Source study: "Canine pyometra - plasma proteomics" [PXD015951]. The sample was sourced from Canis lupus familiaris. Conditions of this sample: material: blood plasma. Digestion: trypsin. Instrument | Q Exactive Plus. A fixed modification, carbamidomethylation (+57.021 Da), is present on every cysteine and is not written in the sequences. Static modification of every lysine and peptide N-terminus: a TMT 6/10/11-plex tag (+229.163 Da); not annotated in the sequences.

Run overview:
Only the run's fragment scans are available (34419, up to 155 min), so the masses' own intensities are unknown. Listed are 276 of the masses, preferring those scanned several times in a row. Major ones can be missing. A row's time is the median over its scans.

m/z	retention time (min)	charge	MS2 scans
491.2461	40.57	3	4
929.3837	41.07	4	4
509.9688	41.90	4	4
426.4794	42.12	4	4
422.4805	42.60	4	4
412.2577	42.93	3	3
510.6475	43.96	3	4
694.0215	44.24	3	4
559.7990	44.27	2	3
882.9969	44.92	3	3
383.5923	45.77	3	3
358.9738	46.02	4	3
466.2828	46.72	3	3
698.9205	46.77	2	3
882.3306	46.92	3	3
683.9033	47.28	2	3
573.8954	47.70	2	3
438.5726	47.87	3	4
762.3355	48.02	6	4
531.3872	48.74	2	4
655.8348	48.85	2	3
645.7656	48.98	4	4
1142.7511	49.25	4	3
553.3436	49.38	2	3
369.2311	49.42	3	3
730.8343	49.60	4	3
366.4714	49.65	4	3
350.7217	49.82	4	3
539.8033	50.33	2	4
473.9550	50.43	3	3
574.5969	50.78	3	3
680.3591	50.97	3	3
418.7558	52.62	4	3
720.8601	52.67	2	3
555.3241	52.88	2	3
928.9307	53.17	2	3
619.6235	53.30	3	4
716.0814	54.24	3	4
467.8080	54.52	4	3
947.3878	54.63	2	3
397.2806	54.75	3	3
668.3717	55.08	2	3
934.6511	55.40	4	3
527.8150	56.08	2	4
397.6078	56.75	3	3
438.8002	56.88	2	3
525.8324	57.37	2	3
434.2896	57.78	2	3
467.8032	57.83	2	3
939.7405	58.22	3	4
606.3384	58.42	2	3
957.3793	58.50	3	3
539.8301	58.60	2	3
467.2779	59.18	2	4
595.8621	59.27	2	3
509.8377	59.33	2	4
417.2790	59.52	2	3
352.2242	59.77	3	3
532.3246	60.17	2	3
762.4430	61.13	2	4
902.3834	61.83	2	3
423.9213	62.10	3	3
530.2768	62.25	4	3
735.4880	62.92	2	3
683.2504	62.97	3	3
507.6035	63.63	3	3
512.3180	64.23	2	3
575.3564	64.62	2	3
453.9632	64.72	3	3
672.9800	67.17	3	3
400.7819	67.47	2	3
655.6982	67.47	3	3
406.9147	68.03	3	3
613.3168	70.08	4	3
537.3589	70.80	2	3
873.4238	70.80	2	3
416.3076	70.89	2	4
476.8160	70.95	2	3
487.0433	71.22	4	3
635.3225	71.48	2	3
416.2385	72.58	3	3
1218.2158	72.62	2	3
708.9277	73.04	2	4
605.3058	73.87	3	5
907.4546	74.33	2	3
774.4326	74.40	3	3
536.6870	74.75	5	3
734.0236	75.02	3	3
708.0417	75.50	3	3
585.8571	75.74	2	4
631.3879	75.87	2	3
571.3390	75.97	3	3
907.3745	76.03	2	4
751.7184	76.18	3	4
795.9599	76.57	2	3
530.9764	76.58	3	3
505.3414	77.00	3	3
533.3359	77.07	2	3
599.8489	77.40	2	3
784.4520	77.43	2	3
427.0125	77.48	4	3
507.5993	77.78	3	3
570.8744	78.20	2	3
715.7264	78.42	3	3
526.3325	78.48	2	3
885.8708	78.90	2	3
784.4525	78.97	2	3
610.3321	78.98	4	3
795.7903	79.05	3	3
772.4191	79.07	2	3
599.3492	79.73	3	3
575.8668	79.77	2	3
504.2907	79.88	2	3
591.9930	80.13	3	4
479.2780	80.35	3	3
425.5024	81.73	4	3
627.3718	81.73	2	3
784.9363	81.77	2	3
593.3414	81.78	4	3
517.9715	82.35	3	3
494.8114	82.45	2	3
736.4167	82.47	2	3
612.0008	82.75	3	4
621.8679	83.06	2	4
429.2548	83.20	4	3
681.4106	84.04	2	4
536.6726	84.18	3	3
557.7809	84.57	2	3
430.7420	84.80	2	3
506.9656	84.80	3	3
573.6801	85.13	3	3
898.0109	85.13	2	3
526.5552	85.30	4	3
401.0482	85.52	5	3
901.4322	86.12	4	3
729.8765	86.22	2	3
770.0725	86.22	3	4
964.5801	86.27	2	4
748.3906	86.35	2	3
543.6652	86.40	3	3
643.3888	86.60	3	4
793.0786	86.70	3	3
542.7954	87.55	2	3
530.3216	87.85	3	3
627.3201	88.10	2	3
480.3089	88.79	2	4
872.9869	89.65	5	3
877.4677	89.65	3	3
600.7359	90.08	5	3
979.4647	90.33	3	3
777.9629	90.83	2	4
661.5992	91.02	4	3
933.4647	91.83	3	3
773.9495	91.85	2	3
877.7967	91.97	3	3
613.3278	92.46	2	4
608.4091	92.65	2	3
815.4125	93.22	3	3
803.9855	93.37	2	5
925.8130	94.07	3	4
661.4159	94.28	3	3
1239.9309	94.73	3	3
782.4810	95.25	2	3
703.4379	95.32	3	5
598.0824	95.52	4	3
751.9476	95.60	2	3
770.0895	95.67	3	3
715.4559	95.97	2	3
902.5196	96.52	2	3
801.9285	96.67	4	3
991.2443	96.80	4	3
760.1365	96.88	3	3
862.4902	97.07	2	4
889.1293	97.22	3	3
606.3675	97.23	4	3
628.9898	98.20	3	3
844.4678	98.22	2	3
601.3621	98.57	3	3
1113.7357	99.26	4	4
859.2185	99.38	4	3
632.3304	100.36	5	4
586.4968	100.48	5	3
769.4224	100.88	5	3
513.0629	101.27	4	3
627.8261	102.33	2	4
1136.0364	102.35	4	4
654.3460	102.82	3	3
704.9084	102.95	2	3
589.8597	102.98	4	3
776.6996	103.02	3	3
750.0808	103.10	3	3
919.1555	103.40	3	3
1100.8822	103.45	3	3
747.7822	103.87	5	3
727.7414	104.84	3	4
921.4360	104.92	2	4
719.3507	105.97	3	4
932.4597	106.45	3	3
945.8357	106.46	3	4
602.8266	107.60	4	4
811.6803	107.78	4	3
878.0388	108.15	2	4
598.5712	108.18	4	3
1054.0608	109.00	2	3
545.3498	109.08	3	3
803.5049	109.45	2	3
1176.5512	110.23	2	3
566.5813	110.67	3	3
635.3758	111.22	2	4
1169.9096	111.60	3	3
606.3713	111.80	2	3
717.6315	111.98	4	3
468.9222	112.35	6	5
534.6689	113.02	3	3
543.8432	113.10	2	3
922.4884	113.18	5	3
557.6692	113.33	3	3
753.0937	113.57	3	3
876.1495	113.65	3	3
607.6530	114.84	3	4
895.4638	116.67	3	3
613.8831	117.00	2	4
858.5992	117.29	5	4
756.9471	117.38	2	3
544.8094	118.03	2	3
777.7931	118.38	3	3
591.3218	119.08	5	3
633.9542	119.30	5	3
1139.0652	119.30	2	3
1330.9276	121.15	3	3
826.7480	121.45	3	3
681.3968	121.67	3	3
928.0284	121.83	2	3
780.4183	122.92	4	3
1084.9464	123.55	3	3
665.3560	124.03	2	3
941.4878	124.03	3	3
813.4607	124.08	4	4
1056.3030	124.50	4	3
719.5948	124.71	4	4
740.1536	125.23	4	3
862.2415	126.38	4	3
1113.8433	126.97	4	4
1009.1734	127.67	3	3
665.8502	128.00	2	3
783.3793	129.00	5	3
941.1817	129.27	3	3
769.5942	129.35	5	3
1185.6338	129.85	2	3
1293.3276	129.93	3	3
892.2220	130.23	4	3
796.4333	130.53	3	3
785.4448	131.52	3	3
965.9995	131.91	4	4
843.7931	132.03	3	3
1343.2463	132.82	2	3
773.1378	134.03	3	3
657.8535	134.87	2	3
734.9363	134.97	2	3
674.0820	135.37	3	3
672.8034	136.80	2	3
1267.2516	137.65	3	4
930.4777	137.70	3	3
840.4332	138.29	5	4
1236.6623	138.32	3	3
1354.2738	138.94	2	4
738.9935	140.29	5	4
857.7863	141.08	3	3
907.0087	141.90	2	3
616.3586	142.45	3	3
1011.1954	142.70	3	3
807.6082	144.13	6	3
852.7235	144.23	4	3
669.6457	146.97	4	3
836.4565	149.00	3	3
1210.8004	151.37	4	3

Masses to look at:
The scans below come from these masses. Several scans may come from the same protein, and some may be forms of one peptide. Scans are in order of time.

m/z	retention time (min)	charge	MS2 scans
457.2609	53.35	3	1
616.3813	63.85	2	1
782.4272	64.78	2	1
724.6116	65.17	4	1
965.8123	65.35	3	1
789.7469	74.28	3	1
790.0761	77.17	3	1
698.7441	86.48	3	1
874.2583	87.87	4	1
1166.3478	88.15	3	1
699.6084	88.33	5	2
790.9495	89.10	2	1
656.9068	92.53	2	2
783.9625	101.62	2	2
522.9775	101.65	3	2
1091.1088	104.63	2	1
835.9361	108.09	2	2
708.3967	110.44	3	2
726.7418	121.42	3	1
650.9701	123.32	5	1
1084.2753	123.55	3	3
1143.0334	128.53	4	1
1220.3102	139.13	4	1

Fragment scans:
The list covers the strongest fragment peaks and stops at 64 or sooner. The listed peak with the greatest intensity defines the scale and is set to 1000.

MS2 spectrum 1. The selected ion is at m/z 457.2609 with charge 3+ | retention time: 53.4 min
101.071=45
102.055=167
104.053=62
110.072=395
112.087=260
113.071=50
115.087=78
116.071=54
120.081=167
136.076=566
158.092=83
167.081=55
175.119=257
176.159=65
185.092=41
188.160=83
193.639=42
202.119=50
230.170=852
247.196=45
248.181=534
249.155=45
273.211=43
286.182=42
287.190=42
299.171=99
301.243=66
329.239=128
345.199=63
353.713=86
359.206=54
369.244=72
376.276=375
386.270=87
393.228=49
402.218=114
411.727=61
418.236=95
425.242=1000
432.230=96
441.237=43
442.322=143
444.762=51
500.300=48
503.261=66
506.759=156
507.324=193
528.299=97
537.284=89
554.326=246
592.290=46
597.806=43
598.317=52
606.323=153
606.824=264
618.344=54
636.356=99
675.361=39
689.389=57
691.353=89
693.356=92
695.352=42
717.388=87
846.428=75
Candidate sequences:
  RQGYEMK (prob. 98%)
From: Alpha-2-macroglobulin (A2M, A0A8I3Q5H9)
Annotation: 101.071 imm(Q); 102.055 imm(E); 104.053 imm(M); 112.087 imm(R-NH3); 136.076 imm(Y); 193.639 b_1 2+; 230.170 intact tag; 249.155 b_2-NH3 2+; 286.182 b_3 2+; 376.276 y_1; 386.270 b_1; 432.230 b_5 2+; 507.324 y_2; 554.326 b_3-NH3; 618.344 y_3-H2O; 636.356 y_3; 717.388 b_4-NH3; 846.428 b_5-NH3

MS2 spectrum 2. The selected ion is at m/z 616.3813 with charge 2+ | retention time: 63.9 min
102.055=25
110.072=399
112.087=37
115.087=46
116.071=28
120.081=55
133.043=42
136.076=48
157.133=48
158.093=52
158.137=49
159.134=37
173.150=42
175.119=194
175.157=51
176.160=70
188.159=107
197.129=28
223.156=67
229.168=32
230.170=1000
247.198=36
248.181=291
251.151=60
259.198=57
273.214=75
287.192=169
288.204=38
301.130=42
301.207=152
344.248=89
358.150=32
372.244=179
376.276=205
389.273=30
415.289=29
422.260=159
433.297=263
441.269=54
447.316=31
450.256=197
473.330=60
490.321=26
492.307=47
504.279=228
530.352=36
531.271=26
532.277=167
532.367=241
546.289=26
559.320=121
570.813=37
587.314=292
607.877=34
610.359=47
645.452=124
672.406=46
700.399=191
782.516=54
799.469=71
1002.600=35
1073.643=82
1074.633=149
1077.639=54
Candidate sequences:
  GYHLVGK (prob. 99%)
From: Complement component 4 binding protein beta (C4BPB, A0A8I3MGP5)
Annotation: 110.072 imm(H); 136.076 imm(Y); 230.170 intact tag; 259.198 a_1; 287.192 b_1; 376.276 y_1; 415.289 y_2-H2O; 422.260 a_2; 433.297 y_2; 450.256 b_2; 532.367 y_3; 559.320 a_3; 587.314 b_3; 607.877 precursor-NH3 2+; 645.452 y_4; 672.406 a_4; 700.399 b_4; 782.516 y_5; 799.469 b_5

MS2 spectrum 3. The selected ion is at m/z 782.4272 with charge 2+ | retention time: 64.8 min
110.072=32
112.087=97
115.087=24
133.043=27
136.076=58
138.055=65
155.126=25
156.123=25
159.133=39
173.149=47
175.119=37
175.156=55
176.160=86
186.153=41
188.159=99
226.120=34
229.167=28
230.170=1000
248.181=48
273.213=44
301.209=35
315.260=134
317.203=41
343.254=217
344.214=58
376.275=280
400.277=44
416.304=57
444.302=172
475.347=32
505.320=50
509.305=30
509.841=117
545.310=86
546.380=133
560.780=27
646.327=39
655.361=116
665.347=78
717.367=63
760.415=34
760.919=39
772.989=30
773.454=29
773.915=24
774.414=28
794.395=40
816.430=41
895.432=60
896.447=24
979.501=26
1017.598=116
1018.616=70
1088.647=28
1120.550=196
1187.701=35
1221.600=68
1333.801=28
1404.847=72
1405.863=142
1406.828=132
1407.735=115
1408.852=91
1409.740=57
Candidate sequences:
  LTPQTECEK (prob. 99%)
From: Complement component 4 binding protein beta (C4BPB, A0A8I3MGP5)
Annotation: 133.043 imm(C(cam)); 230.170 intact tag; 315.260 a_1; 343.254 b_1; 376.275 y_1; 416.304 a_2; 444.302 b_2; 505.320 y_2; 560.780 y_7 2+; 665.347 y_3; 773.915 precursor-NH3 2+; 774.414 precursor-NH3 2+ 13C; 794.395 y_4; 895.432 y_5; 1120.550 y_7; 1221.600 y_8
Another precursor seems to contribute: SLDKDAVK (2+), giving 475.347 y_2; 545.310 b_3; 546.380 y_3; 1017.598 b_5; 1187.701 b_7

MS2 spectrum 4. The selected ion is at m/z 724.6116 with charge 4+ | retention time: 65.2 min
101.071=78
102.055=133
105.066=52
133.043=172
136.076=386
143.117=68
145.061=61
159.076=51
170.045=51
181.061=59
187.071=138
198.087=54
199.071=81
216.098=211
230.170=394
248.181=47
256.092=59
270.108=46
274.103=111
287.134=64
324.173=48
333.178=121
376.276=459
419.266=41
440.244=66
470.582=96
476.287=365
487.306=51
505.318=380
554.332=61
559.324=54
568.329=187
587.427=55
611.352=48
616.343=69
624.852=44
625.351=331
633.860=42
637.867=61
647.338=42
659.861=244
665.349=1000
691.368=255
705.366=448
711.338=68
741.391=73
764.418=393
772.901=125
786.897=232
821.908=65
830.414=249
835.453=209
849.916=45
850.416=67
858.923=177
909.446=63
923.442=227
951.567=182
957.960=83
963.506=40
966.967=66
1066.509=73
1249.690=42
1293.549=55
Candidate sequences:
  KYSNPSNCYSGESQAVCEK (prob. 99%)
From: Alpha-2-macroglobulin (A2M, A0A8I3Q5H9)
Annotation: 101.071 imm(Q); 102.055 imm(E); 133.043 imm(C(cam)); 136.076 imm(Y); 145.061 int(SG); 159.076 int(GE-CO); 187.071 int(GE); 198.087 int(SQ-H2O); 216.098 int(SQ); 230.170 intact tag; 256.092 int(SGE-H2O); 274.103 int(SGE); 287.134 int(SQA); 324.173 y_3-H2O 2+; 333.178 y_3 2+; 376.276 y_1; 419.266 b_3 2+; 476.287 b_4 2+; 487.306 y_2-H2O; 505.318 y_2; 559.324 b_6-H2O 2+; 568.329 b_6 2+; 587.427 b_1; 616.343 b_7-H2O 2+; 625.351 b_7 2+; 647.338 y_3-H2O; 665.349 y_3; 705.366 b_8 2+; 764.418 y_4; 786.897 b_9 2+; 821.908 b_10-NH3 2+; 830.414 b_10 2+; 835.453 y_5; 849.916 b_11-H2O 2+; 850.416 b_11-NH3 2+; 858.923 b_11 2+; 923.442 b_12 2+; 951.567 b_4; 957.960 b_13-H2O 2+; 963.506 y_6; 966.967 b_13 2+; 1066.509 b_15 2+; 1249.690 b_7

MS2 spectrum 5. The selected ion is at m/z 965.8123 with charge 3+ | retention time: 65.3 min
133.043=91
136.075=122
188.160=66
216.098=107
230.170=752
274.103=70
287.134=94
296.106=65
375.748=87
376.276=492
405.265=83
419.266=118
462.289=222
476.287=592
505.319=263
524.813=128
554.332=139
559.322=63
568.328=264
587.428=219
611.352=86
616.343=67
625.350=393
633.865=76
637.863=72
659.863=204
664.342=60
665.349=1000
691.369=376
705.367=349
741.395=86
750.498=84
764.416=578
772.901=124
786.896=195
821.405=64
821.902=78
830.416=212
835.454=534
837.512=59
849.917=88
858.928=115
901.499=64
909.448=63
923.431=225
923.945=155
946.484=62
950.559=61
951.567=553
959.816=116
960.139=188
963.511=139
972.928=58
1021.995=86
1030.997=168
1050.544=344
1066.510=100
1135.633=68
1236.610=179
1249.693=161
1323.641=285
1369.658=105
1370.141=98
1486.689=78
Same neutral mass as scan 4, in a different charge state and at about the same time. The peaks in common include scan 4's b_11 2+, b_15 2+, y_1, y_2, y_3, y_4, y_5 and y_6.
Candidate sequences:
  KYSNPSNCYSGESQAVCEK (prob. 99%)
From: Alpha-2-macroglobulin (A2M, A0A8I3Q5H9)
Annotation: 133.043 imm(C(cam)); 136.075 imm(Y); 216.098 int(SQ); 230.170 intact tag; 274.103 int(SGE); 287.134 int(SQA); 375.748 b_2 2+; 376.276 y_1; 419.266 b_3 2+; 476.287 b_4 2+; 505.319 y_2; 524.813 b_5 2+; 559.322 b_6-H2O 2+; 568.328 b_6 2+; 587.428 b_1; 616.343 b_7-H2O 2+; 625.350 b_7 2+; 665.349 y_3; 705.367 b_8 2+; 750.498 b_2; 764.416 y_4; 786.896 b_9 2+; 821.405 b_10-H2O 2+; 821.902 b_10-NH3 2+; 830.416 b_10 2+; 835.454 y_5; 849.917 b_11-H2O 2+; 858.928 b_11 2+; 946.484 y_6-NH3; 951.567 b_4; 959.816 precursor-H2O 3+; 960.139 precursor-NH3 3+; 963.511 y_6; 972.928 y_15 2+; 1021.995 b_14-H2O 2+; 1030.997 b_14 2+; 1050.544 y_7; 1066.510 b_15 2+; 1236.610 y_9; 1249.693 b_7; 1323.641 y_10

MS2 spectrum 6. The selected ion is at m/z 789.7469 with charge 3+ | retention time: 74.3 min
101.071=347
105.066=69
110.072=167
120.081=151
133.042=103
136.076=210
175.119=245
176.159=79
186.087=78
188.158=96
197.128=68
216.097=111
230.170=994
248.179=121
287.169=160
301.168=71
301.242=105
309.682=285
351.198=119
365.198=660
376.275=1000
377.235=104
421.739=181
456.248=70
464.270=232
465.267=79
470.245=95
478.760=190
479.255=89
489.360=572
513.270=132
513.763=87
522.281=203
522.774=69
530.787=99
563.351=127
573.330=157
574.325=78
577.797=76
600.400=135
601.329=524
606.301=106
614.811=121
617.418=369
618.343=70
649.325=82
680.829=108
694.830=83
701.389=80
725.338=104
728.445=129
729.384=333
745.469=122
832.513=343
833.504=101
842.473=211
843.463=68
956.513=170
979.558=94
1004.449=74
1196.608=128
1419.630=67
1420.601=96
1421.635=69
Candidate sequences:
  FSHQLNSQGCFSQQIK (prob. 99%)
From: Alpha-2-macroglobulin (A2M, A0A8I3Q5H9)
Annotation: 101.071 imm(Q); 110.072 imm(H); 120.081 imm(F); 133.042 imm(C(cam)); 186.087 int(QG); 216.097 int(SQ); 230.170 intact tag; 301.168 b_3 2+; 365.198 b_4 2+; 376.275 y_1; 377.235 b_1; 421.739 b_5 2+; 464.270 b_2; 470.245 b_6-NH3 2+; 478.760 b_6 2+; 489.360 y_2; 513.270 b_7-H2O 2+; 513.763 b_7-NH3 2+; 522.281 b_7 2+; 573.330 a_3; 577.797 b_8-NH3 2+; 600.400 y_3-NH3; 601.329 b_3; 606.301 b_9-NH3 2+; 614.811 b_9 2+; 617.418 y_3; 694.830 b_10 2+; 701.389 a_4; 728.445 y_4-NH3; 729.384 b_4; 745.469 y_4; 832.513 y_5; 842.473 b_5; 956.513 b_6

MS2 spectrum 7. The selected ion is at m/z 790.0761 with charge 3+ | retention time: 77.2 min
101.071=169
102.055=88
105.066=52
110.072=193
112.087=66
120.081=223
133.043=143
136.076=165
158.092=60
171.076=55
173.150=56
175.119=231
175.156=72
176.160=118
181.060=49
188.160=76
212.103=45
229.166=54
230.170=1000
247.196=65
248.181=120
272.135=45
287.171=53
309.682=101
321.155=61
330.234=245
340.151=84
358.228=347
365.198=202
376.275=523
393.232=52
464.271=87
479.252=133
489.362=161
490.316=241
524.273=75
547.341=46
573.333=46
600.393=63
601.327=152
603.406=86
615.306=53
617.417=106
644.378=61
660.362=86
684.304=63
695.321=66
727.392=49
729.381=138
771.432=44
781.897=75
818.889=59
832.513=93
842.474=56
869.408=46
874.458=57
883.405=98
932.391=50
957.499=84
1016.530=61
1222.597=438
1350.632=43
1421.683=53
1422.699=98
Against scan 6, the neutral mass is about 0.99 Da heavier. The peaks in common include that scan's b_3, b_4, b_4 2+, b_5, y_1, y_2, y_3 and y_5. Moved by the same mass, divided by the ion's charge: that scan's b_6 to 957.499, b_6 2+ to 479.252, b_9 2+ to 615.306, b_10 2+ to 695.321.
Candidate sequences:
  FSHQLN[Deamidated]SQGCFSQQIK (prob. 99%)
From: Alpha-2-macroglobulin (A2M, A0A8I3Q5H9)
Annotation: 101.071 imm(Q); 110.072 imm(H); 120.081 imm(F); 133.043 imm(C(cam)); 230.170 intact tag; 365.198 b_4 2+; 376.275 y_1; 464.271 b_2; 479.252 b_6 2+; 489.362 y_2; 573.333 a_3; 600.393 y_3-NH3; 601.327 b_3; 615.306 b_9 2+; 617.417 y_3; 695.321 b_10 2+; 729.381 b_4; 832.513 y_5; 842.474 b_5; 957.499 b_6

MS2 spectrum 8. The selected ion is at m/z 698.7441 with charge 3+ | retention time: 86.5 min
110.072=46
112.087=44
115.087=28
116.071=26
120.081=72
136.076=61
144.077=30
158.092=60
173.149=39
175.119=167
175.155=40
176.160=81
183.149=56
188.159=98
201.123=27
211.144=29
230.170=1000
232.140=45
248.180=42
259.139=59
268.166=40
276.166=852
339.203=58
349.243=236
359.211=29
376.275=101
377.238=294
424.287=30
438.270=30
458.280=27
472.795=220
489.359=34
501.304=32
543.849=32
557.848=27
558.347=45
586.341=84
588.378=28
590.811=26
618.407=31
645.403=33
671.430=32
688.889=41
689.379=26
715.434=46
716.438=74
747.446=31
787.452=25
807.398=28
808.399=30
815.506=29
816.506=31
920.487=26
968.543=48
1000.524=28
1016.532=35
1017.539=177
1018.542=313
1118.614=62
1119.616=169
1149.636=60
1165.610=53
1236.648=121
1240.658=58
Candidate sequences:
  LKEN[Deamidated]GLTMEELK at M+1 (prob. 45%)
From: Complement component 4 binding protein beta (C4BPB, A0A8I3MGP5), if the peptide is right
Annotation: 230.170 intact tag; 376.275 y_1; 472.795 b_4 2+; 489.359 y_2; 501.304 b_5 2+; 557.848 b_6 2+; 558.347 b_6 2+ 13C; 618.407 y_3; 747.446 y_4; 1149.636 y_8

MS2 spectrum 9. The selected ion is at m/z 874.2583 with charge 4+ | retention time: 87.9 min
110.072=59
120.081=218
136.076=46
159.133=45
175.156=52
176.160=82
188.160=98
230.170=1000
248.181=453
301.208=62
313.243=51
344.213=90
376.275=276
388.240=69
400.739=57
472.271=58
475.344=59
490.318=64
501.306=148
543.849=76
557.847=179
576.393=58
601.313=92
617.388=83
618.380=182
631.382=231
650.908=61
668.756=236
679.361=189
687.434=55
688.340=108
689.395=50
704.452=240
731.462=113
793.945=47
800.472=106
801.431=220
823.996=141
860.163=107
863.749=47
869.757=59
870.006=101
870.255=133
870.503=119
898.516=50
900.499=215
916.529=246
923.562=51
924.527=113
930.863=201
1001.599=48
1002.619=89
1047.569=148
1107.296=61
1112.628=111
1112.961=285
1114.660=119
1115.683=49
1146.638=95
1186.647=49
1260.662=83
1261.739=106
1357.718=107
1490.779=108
Candidate sequences:
  NQESLVFVQTDKPIYKPDQTVK (prob. 99%)
From: Alpha-2-macroglobulin (A2M, A0A8I3Q5H9)
Annotation: 120.081 imm(F); 136.076 imm(Y); 230.170 intact tag; 344.213 b_1; 376.275 y_1; 472.271 b_2; 475.344 y_2; 576.393 y_3; 601.313 b_3; 618.380 int(YKP); 668.756 y_11 3+; 687.434 y_4-NH3; 688.340 b_4; 704.452 y_4; 731.462 int(KPIY); 801.431 b_5; 823.996 y_10 2+; 860.163 b_16 3+; 869.757 precursor-H2O 4+; 870.006 precursor-NH3 4+; 870.255 precursor-NH3 4+ 13C; 870.503 precursor-NH3 4+ 13C2; 900.499 b_6; 916.529 y_6; 924.527 b_12 2+; 930.863 b_18 3+; 1002.619 y_11 2+; 1047.569 b_7; 1146.638 b_8; 1357.718 b_10-H2O; 1490.779 b_11

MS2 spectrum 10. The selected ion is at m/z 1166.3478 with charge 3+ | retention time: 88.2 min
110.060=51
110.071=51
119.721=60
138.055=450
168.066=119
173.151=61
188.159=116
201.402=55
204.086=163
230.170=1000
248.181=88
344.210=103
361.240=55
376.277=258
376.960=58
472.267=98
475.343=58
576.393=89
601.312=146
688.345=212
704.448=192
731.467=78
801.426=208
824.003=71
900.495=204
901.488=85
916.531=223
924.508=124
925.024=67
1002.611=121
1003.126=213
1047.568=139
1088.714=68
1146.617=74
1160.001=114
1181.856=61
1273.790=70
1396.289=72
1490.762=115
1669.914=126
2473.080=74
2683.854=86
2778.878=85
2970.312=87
Candidate sequences:
  NQESLVFVQTDKPIYKPDQTVK at M+3 (prob. 99%)
From: Alpha-2-macroglobulin (A2M, A0A8I3Q5H9)
Annotation: 230.170 intact tag; 344.210 b_1; 376.277 y_1; 472.267 b_2; 475.343 y_2; 576.393 y_3; 601.312 b_3; 688.345 b_4; 704.448 y_4; 731.467 int(KPIY); 801.426 b_5; 824.003 y_10 2+; 900.495 b_6; 916.531 y_6; 924.508 b_12 2+; 1002.611 y_11 2+; 1047.568 b_7; 1146.617 b_8; 1273.790 y_7; 1490.762 b_11

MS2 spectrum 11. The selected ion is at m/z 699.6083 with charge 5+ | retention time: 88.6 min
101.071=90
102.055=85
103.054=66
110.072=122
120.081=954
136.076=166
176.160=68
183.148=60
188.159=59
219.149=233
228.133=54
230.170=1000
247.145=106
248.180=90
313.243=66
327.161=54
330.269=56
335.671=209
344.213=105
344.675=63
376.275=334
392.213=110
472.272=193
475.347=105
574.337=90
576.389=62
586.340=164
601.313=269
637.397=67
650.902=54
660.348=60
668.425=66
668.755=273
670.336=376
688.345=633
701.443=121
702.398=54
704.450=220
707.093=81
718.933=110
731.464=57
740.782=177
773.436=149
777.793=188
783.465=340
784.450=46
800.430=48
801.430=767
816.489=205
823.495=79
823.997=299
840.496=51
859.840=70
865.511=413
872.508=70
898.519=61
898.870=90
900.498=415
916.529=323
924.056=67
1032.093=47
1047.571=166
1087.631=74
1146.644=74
The same neutral mass as scan 9, at another charge. Recurring here: that scan's b_8, y_1, y_2, y_3, y_4, y_6, y_10 2+ and y_11 3+.
Candidate sequences:
  NQESLVFVQTDKPIYKPDQTVK (prob. 99%)
From: Alpha-2-macroglobulin (A2M, A0A8I3Q5H9)
Annotation: 101.071 imm(Q); 102.055 imm(E); 120.081 imm(F); 136.076 imm(Y); 219.149 int(VF-CO); 228.133 int(VQ); 230.170 intact tag; 247.145 int(VF); 344.213 b_1; 376.275 y_1; 472.272 b_2; 475.347 y_2; 574.337 int(TDK); 576.389 y_3; 601.313 b_3; 637.397 y_7 2+; 660.348 a_4; 668.755 y_11 3+; 670.336 b_4-H2O; 688.345 b_4; 702.398 int(QTDK); 704.450 y_4; 707.093 y_12 3+; 718.933 y_8 2+; 731.464 int(KPIY); 740.782 y_13 3+; 773.436 a_5; 783.465 y_14 3+; 801.430 b_5; 816.489 y_15 3+; 823.997 y_10 2+; 865.511 y_16 3+; 872.508 a_6; 900.498 b_6; 916.529 y_6; 1047.571 b_7; 1146.644 b_8

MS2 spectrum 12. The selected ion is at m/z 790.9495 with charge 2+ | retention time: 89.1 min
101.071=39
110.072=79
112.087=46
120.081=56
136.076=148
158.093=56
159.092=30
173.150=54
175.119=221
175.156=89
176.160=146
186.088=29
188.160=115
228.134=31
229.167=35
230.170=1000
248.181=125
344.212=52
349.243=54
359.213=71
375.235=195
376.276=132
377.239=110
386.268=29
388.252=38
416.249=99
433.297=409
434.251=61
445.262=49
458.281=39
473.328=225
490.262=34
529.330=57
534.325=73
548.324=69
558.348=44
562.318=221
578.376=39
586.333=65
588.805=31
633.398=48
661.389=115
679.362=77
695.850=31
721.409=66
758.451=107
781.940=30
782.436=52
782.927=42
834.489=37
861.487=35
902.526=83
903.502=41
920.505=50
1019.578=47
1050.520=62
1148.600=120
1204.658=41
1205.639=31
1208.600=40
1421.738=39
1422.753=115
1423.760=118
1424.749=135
Candidate sequences:
  FGQVQLMDGK (prob. 99%)
From: Alpha-2-macroglobulin (A2M, A0A8I3Q5H9)
Annotation: 101.071 imm(Q); 120.081 imm(F); 230.170 intact tag; 349.243 a_1; 376.276 y_1; 377.239 b_1; 416.249 b_2-H2O; 433.297 y_2; 534.325 a_3; 548.324 y_3; 562.318 b_3; 661.389 b_4; 679.362 y_4; 781.940 precursor-H2O 2+; 782.436 precursor-NH3 2+; 902.526 b_6; 920.505 y_6; 1019.578 y_7; 1148.600 b_8; 1204.658 y_9

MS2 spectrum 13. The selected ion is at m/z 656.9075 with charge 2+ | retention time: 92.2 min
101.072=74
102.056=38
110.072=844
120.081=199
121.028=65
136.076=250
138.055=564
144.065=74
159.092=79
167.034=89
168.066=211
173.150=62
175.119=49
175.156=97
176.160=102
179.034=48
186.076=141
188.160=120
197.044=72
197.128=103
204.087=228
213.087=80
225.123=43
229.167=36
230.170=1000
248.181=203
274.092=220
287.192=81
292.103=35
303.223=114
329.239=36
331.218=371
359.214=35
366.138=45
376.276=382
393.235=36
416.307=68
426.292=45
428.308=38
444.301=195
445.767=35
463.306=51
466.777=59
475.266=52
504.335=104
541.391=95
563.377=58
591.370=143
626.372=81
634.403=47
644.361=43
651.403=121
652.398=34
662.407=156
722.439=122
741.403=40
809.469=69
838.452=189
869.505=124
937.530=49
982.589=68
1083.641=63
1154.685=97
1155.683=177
Candidate sequences:
  TIFAFQK (prob. 99%)
From: Complement component 4 binding protein beta (C4BPB, A0A8I3MGP5)
Annotation: 101.072 imm(Q); 120.081 imm(F); 230.170 intact tag; 303.223 a_1; 331.218 b_1; 376.276 y_1; 416.307 a_2; 426.292 b_2-H2O; 444.301 b_2; 504.335 y_2; 563.377 a_3; 591.370 b_3; 651.403 y_3; 662.407 b_4; 722.439 y_4; 809.469 b_5; 869.505 y_5; 937.530 b_6; 982.589 y_6

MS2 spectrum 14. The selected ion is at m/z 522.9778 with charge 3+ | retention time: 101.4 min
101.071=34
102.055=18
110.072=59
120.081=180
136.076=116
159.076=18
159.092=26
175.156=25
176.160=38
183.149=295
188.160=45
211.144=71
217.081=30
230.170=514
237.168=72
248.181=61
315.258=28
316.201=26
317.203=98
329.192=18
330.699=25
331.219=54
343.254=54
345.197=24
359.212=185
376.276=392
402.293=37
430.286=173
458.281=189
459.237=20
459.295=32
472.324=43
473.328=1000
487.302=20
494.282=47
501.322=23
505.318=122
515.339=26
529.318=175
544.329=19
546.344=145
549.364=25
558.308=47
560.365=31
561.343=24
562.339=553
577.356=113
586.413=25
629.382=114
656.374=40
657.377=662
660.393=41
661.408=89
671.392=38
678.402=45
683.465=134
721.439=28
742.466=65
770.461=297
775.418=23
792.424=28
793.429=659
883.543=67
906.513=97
Candidate sequences:
  SLFTDLVGEK (prob. 99%)
From: Alpha-2-macroglobulin (A2M, A0A8I3Q5H9)
Annotation: 102.055 imm(E); 120.081 imm(F); 230.170 intact tag; 317.203 b_1; 376.276 y_1; 402.293 a_2; 430.286 b_2; 505.318 y_2; 544.329 y_3-H2O; 549.364 a_3; 562.339 y_3; 577.356 b_3; 660.393 b_4-H2O; 661.408 y_4; 678.402 b_4; 775.418 b_5-H2O; 793.429 b_5; 906.513 b_6
Another precursor seems to contribute: IDAQLLPIPK (3+), giving 458.281 b_2; 473.328 y_2; 529.318 b_3; 586.413 y_3; 657.377 b_4; 683.465 y_4; 770.461 b_5; 883.543 b_6

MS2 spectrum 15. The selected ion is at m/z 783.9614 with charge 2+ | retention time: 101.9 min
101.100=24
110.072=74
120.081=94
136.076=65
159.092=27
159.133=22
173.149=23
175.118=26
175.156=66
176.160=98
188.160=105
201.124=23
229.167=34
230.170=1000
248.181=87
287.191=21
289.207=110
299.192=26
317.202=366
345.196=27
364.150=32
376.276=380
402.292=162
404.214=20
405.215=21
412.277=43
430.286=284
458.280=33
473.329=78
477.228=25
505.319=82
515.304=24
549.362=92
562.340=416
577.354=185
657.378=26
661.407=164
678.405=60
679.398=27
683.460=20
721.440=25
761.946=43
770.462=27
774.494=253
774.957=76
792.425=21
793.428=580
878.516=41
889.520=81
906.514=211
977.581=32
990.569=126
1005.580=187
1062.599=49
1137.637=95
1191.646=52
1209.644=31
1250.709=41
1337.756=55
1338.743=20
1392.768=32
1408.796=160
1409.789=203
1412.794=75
The same neutral mass as scan 14, at another charge and at about the same time. The peaks in common include scan 14's b_3, b_4, b_5, b_6, y_1, y_2, y_3 and y_4.
Candidate sequences:
  SLFTDLVGEK (prob. 99%)
From: Alpha-2-macroglobulin (A2M, A0A8I3Q5H9)
Annotation: 120.081 imm(F); 230.170 intact tag; 289.207 a_1; 317.202 b_1; 364.150 int(FTD); 376.276 y_1; 402.292 a_2; 412.277 b_2-H2O; 430.286 b_2; 505.319 y_2; 549.362 a_3; 562.340 y_3; 577.354 b_3; 661.407 y_4; 678.405 b_4; 774.494 y_5; 774.957 precursor-H2O 2+; 793.428 b_5; 878.516 a_6; 889.520 y_6; 906.514 b_6; 977.581 a_7; 990.569 y_7; 1005.580 b_7; 1062.599 b_8; 1137.637 y_8; 1191.646 b_9; 1250.709 y_9

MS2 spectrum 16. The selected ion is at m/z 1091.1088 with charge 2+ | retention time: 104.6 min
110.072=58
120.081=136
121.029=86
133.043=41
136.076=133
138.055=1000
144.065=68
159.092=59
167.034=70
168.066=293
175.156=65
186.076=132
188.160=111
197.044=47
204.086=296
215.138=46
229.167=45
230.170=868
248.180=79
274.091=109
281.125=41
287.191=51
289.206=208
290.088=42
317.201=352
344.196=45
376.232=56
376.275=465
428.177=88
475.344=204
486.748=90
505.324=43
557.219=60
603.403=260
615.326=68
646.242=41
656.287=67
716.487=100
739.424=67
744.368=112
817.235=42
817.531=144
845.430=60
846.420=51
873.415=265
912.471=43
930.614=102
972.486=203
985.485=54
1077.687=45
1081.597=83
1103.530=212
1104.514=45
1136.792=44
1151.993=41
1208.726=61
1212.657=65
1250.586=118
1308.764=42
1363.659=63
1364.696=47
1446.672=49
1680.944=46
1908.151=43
Candidate sequences:
  SPSNEEVMFLTIQVK at M+1 (prob. 99%)
From: Alpha-2-macroglobulin (A2M, A0A8I3Q5H9)
Annotation: 120.081 imm(F); 230.170 intact tag; 289.206 a_1; 317.201 b_1; 376.275 y_1; 428.177 int(PSNE); 475.344 y_2; 557.219 int(PSNEE); 603.403 y_3; 615.326 b_4; 656.287 int(PSNEEV); 716.487 y_4; 744.368 b_5; 817.531 y_5; 873.415 b_6; 930.614 y_6; 972.486 b_7; 1077.687 y_7; 1081.597 precursor-H2O 2+; 1103.530 b_8; 1208.726 y_8; 1250.586 b_9; 1363.659 b_10

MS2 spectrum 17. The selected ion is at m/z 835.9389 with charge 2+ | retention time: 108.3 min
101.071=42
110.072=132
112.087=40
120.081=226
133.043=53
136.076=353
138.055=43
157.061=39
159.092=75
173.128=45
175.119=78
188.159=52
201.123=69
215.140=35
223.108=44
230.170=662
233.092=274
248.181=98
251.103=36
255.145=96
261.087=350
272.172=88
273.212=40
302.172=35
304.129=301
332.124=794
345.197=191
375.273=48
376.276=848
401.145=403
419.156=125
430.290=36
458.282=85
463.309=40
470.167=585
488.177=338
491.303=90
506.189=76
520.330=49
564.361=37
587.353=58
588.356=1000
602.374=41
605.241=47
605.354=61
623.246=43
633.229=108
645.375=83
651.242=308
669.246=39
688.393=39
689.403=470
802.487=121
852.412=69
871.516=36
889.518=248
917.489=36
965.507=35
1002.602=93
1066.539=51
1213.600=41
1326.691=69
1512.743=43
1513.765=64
Candidate sequences:
  DLFSCISFTVPR (prob. 90%)
From: Alpha-2-macroglobulin (A2M, A0A8I3Q5H9)
Annotation: 112.087 imm(R-NH3); 120.081 imm(F); 133.043 imm(C(cam)); 175.119 y_1; 230.170 intact tag; 255.145 y_2-NH3; 272.172 y_2; 345.197 b_1; 430.290 a_2; 458.282 b_2; 605.354 b_3; 852.412 b_5; 965.507 b_6; 1066.539 y_9; 1213.600 y_10; 1326.691 y_11

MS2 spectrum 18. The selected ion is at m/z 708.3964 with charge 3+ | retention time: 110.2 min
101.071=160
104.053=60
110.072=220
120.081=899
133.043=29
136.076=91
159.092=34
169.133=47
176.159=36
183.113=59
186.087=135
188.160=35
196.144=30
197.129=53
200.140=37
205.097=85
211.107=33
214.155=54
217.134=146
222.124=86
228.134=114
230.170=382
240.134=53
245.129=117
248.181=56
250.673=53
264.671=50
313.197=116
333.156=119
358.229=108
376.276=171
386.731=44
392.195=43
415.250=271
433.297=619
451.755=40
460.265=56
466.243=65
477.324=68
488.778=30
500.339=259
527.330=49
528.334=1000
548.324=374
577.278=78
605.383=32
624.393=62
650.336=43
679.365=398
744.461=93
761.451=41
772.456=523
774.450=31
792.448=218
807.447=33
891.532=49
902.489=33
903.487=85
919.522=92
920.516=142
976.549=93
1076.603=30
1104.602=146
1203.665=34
Relative to scan 12, this peptide measures about 542.28 Da heavier. The peaks in common include scan 12's y_1, y_2, y_3, y_4 and y_6. Moved by the same mass: scan 12's b_1 to 919.522 (b_6 here), b_3 to 1104.602 (b_8 here), b_4 to 1203.665 (b_9 here).
Candidate sequences:
  QGIPFFGQVQLMDGK (prob. 99%)
From: Alpha-2-macroglobulin (A2M, A0A8I3Q5H9)
Annotation: 101.071 imm(Q); 104.053 imm(M); 120.081 imm(F); 186.087 int(GQ); 200.140 int(QV-CO); 205.097 int(FG); 217.134 int(PF-CO); 228.134 int(QV); 230.170 intact tag; 245.129 int(PF); 333.156 int(FGQ); 358.229 b_1; 376.276 y_1; 392.195 int(PFF); 415.250 b_2; 433.297 y_2; 451.755 y_6-H2O 2+; 500.339 a_3; 528.334 b_3; 548.324 y_3; 577.278 int(PFFGQ); 679.365 y_4; 744.461 a_5; 772.456 b_5; 792.448 y_5; 891.532 a_6; 902.489 b_6-NH3; 903.487 y_6-NH3; 919.522 b_6; 920.516 y_6; 976.549 b_7; 1076.603 a_8; 1104.602 b_8; 1203.665 b_9

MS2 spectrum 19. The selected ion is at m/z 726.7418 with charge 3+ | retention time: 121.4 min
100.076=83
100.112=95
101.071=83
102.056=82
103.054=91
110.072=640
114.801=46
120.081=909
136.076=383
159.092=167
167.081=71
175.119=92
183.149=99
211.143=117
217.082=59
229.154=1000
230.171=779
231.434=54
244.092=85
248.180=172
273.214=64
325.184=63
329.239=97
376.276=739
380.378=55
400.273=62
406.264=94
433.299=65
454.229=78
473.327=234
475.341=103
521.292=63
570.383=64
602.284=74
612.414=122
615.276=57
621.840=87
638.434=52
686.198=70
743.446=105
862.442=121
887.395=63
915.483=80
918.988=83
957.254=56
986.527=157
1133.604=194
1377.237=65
Candidate sequences:
  VVSLDENFHPLNELIPL (prob. 80%)
From: Alpha-2-macroglobulin (A2M, A0A8I3Q5H9), if the peptide is right
Annotation: 102.056 imm(E); 110.072 imm(H); 120.081 imm(F); 211.143 y_2-H2O; 229.154 y_2; 230.171 intact tag; 325.184 int(PLN); 329.239 b_1; 454.229 int(PLNE); 743.446 b_5; 862.442 b_13 2+; 918.988 b_14 2+; 986.527 b_7; 1133.604 b_8

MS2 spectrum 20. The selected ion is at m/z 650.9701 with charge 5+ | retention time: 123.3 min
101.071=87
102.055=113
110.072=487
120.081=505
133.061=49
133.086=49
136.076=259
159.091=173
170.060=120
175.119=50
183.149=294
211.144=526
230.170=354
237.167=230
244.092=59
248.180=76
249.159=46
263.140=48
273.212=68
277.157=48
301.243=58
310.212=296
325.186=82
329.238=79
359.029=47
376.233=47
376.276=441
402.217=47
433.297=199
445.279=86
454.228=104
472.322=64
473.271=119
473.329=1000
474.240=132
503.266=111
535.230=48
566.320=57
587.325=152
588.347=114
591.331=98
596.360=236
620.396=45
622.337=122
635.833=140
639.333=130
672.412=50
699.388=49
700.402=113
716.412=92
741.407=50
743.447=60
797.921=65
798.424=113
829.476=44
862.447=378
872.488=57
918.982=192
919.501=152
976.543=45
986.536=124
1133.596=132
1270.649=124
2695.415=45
Candidate sequences:
  VVSLDENFHPLNELIPLVYIQDPK (prob. 99%)
From: Alpha-2-macroglobulin (A2M, A0A8I3Q5H9)
Annotation: 101.071 imm(Q); 102.055 imm(E); 110.072 imm(H); 120.081 imm(F); 136.076 imm(Y); 183.149 int(PL-CO); 211.144 int(PL); 230.170 intact tag; 237.167 y_2 2+; 244.092 int(EN); 263.140 int(VY); 301.243 a_1; 310.212 int(PLV); 325.186 int(PLN); 329.238 b_1; 376.276 y_1; 454.228 int(PLNE); 473.271 int(PLVY); 473.329 y_2; 588.347 y_3; 635.833 b_9 2+; 699.388 y_4-NH3; 716.412 y_4; 743.447 b_5; 797.921 b_12 2+; 798.424 b_12 2+ 13C; 862.447 b_13 2+; 872.488 b_6; 918.982 b_14 2+; 986.536 b_7; 1133.596 b_8; 1270.649 b_9

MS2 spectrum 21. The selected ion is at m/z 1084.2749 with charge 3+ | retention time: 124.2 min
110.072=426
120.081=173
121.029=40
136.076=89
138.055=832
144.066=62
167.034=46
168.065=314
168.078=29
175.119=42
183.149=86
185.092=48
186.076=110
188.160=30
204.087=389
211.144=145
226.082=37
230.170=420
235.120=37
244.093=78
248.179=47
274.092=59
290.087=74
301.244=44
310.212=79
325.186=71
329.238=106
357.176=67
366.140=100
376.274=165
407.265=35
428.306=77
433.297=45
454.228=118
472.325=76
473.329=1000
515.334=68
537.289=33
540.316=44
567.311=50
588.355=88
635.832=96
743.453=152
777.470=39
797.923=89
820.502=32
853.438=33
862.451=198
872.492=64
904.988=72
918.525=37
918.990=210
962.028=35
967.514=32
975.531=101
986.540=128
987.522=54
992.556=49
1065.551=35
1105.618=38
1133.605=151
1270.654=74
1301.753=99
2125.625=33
Same neutral mass as scan 20, in a different charge state. Recurring here: scan 20's b_9, b_9 2+, b_12 2+, b_13 2+, b_14 2+, y_1, y_2 and y_3.
Candidate sequences:
  VVSLDENFHPLNELIPLVYIQDPK (prob. 99%)
From: Alpha-2-macroglobulin (A2M, A0A8I3Q5H9)
Annotation: 110.072 imm(H); 120.081 imm(F); 136.076 imm(Y); 183.149 int(PL-CO); 211.144 int(PL); 226.082 int(EN-H2O); 230.170 intact tag; 235.120 int(HP); 244.093 int(EN); 301.244 a_1; 310.212 int(PLV); 325.186 int(PLN); 329.238 b_1; 357.176 int(LNE); 376.274 y_1; 428.306 b_2; 454.228 int(PLNE); 473.329 y_2; 515.334 b_3; 567.311 int(PLNEL); 588.355 y_3; 635.832 b_9 2+; 743.453 b_5; 797.923 b_12 2+; 853.438 b_13-H2O 2+; 862.451 b_13 2+; 872.492 b_6; 918.990 b_14 2+; 975.531 b_15 2+; 986.540 b_7; 992.556 y_6; 1133.605 b_8; 1270.654 b_9; 1301.753 y_9

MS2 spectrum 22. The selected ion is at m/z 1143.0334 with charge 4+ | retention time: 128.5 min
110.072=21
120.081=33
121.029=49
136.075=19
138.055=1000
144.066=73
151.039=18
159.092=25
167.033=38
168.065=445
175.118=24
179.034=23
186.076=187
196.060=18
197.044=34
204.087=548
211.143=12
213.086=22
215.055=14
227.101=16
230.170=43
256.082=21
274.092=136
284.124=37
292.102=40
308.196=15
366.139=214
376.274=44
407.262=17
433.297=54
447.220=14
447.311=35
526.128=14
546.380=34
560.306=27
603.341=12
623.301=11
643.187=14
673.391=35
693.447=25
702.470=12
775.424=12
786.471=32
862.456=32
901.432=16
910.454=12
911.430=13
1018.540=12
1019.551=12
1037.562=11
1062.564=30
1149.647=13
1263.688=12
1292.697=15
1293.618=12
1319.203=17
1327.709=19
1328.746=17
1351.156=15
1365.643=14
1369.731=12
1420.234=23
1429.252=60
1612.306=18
Candidate sequences:
  GCLILSYLN[Glycan:HexNAc4Hex5NeuAc1]ETVTVSATLESVR at M+1 (prob. 90%)
From: Alpha-2-macroglobulin (A2M, A0A8I3Q5H9)
Annotation: 136.075 imm(Y); 138.055 ox HexNAc fragment; 144.066 ox HexNAc fragment; 168.065 ox HexNAc-2H2O; 175.118 y_1; 186.076 ox HexNAc-H2O; 204.087 ox HexNAc; 230.170 intact tag; 274.092 ox NeuAc-H2O; 292.102 ox NeuAc; 366.139 ox HexHexNAc; 447.220 b_2; 560.306 b_3; 603.341 y_5; 673.391 b_4; 775.424 y_7; 786.471 b_5; 862.456 y_8; 1018.540 b_7-H2O; 1019.551 b_7-H2O 13C; 1062.564 y_10; 1149.647 b_8; 1263.688 b_9; 1327.709 Y0 2+; 1429.252 Y1 2+

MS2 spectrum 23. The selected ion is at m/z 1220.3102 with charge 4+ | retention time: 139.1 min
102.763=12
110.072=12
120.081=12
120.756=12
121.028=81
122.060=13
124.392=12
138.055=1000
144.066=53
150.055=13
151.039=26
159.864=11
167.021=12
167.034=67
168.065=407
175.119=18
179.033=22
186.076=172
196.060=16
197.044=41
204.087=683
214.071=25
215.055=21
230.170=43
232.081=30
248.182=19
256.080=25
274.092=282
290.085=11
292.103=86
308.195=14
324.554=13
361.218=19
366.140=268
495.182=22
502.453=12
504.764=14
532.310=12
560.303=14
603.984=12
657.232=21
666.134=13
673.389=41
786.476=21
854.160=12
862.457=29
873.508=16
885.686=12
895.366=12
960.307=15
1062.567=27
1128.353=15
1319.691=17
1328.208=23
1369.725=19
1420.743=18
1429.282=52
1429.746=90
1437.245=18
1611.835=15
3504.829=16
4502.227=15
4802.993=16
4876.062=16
Candidate sequences:
  GCLILSYLNETVTVSATLESVR with an N-glycan of about 2223 Da, composition not settled, taking the precursor as the M+1 isotope peak (prob. 90%)
From: Alpha-2-macroglobulin (A2M, A0A8I3Q5H9)
Annotation: 138.055 ox HexNAc fragment; 144.066 ox HexNAc fragment; 168.065 ox HexNAc-2H2O; 175.119 y_1; 186.076 ox HexNAc-H2O; 204.087 ox HexNAc; 230.170 intact tag; 361.218 y_3; 366.140 ox HexHexNAc; 532.310 a_3; 560.303 b_3; 673.389 b_4; 786.476 b_5; 862.457 y_8; 873.508 b_6; 1062.567 y_10; 1429.282 Y1 2+; 1611.835 Y3 2+

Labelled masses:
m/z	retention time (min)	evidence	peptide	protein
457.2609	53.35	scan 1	RQGYEMK	A2M
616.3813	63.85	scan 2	GYHLVGK	C4BPB
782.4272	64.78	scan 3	LTPQTECEK	C4BPB
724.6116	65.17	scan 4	KYSNPSNCYSGESQAVCEK	A2M
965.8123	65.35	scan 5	KYSNPSNCYSGESQAVCEK	A2M
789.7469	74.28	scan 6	FSHQLNSQGCFSQQIK	A2M
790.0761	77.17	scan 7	FSHQLN[Deamidated]SQGCFSQQIK	A2M
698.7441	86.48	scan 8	LKEN[Deamidated]GLTMEELK at M+1 (only a guess)	C4BPB, if the peptide is right
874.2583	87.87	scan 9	NQESLVFVQTDKPIYKPDQTVK	A2M
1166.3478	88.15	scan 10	NQESLVFVQTDKPIYKPDQTVK at M+3	A2M
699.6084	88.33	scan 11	NQESLVFVQTDKPIYKPDQTVK	A2M
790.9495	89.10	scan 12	FGQVQLMDGK	A2M
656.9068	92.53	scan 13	TIFAFQK	C4BPB
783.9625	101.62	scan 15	SLFTDLVGEK	A2M
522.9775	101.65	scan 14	SLFTDLVGEK	A2M
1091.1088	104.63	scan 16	SPSNEEVMFLTIQVK at M+1	A2M
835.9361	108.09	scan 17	DLFSCISFTVPR	A2M
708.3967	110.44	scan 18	QGIPFFGQVQLMDGK	A2M
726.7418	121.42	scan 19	VVSLDENFHPLNELIPL (uncertain)	A2M, if the peptide is right
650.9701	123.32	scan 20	VVSLDENFHPLNELIPLVYIQDPK	A2M
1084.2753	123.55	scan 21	VVSLDENFHPLNELIPLVYIQDPK	A2M
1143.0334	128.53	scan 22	GCLILSYLN[Glycan:HexNAc4Hex5NeuAc1]ETVTVSATLESVR at M+1	A2M
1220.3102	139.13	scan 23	GCLILSYLNETVTVSATLESVR carrying about 2223 Da of N-glycan of unsettled composition, taking the precursor as the M+1 isotope peak	A2M

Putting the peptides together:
- Scans 1, 4, 5, 6, 7, 9, 10, 11, 12, 14, 15, 16, 17, 18, 20, 21, 22 and 23: 11 peptides of Alpha-2-macroglobulin (A2M, A0A8I3Q5H9). These scans cover residues 47-68, 72-108, 124-145, 148-171, 271-305, 313-319 and 361-375 of its 1475 residues. Scan 19 may belong here too.
- Scans 2, 3 and 13: 3 peptides of Complement component 4 binding protein beta (C4BPB, A0A8I3MGP5). These scans cover residues 51-57 and 199-214 of its 255 residues. Scan 8 may belong here too.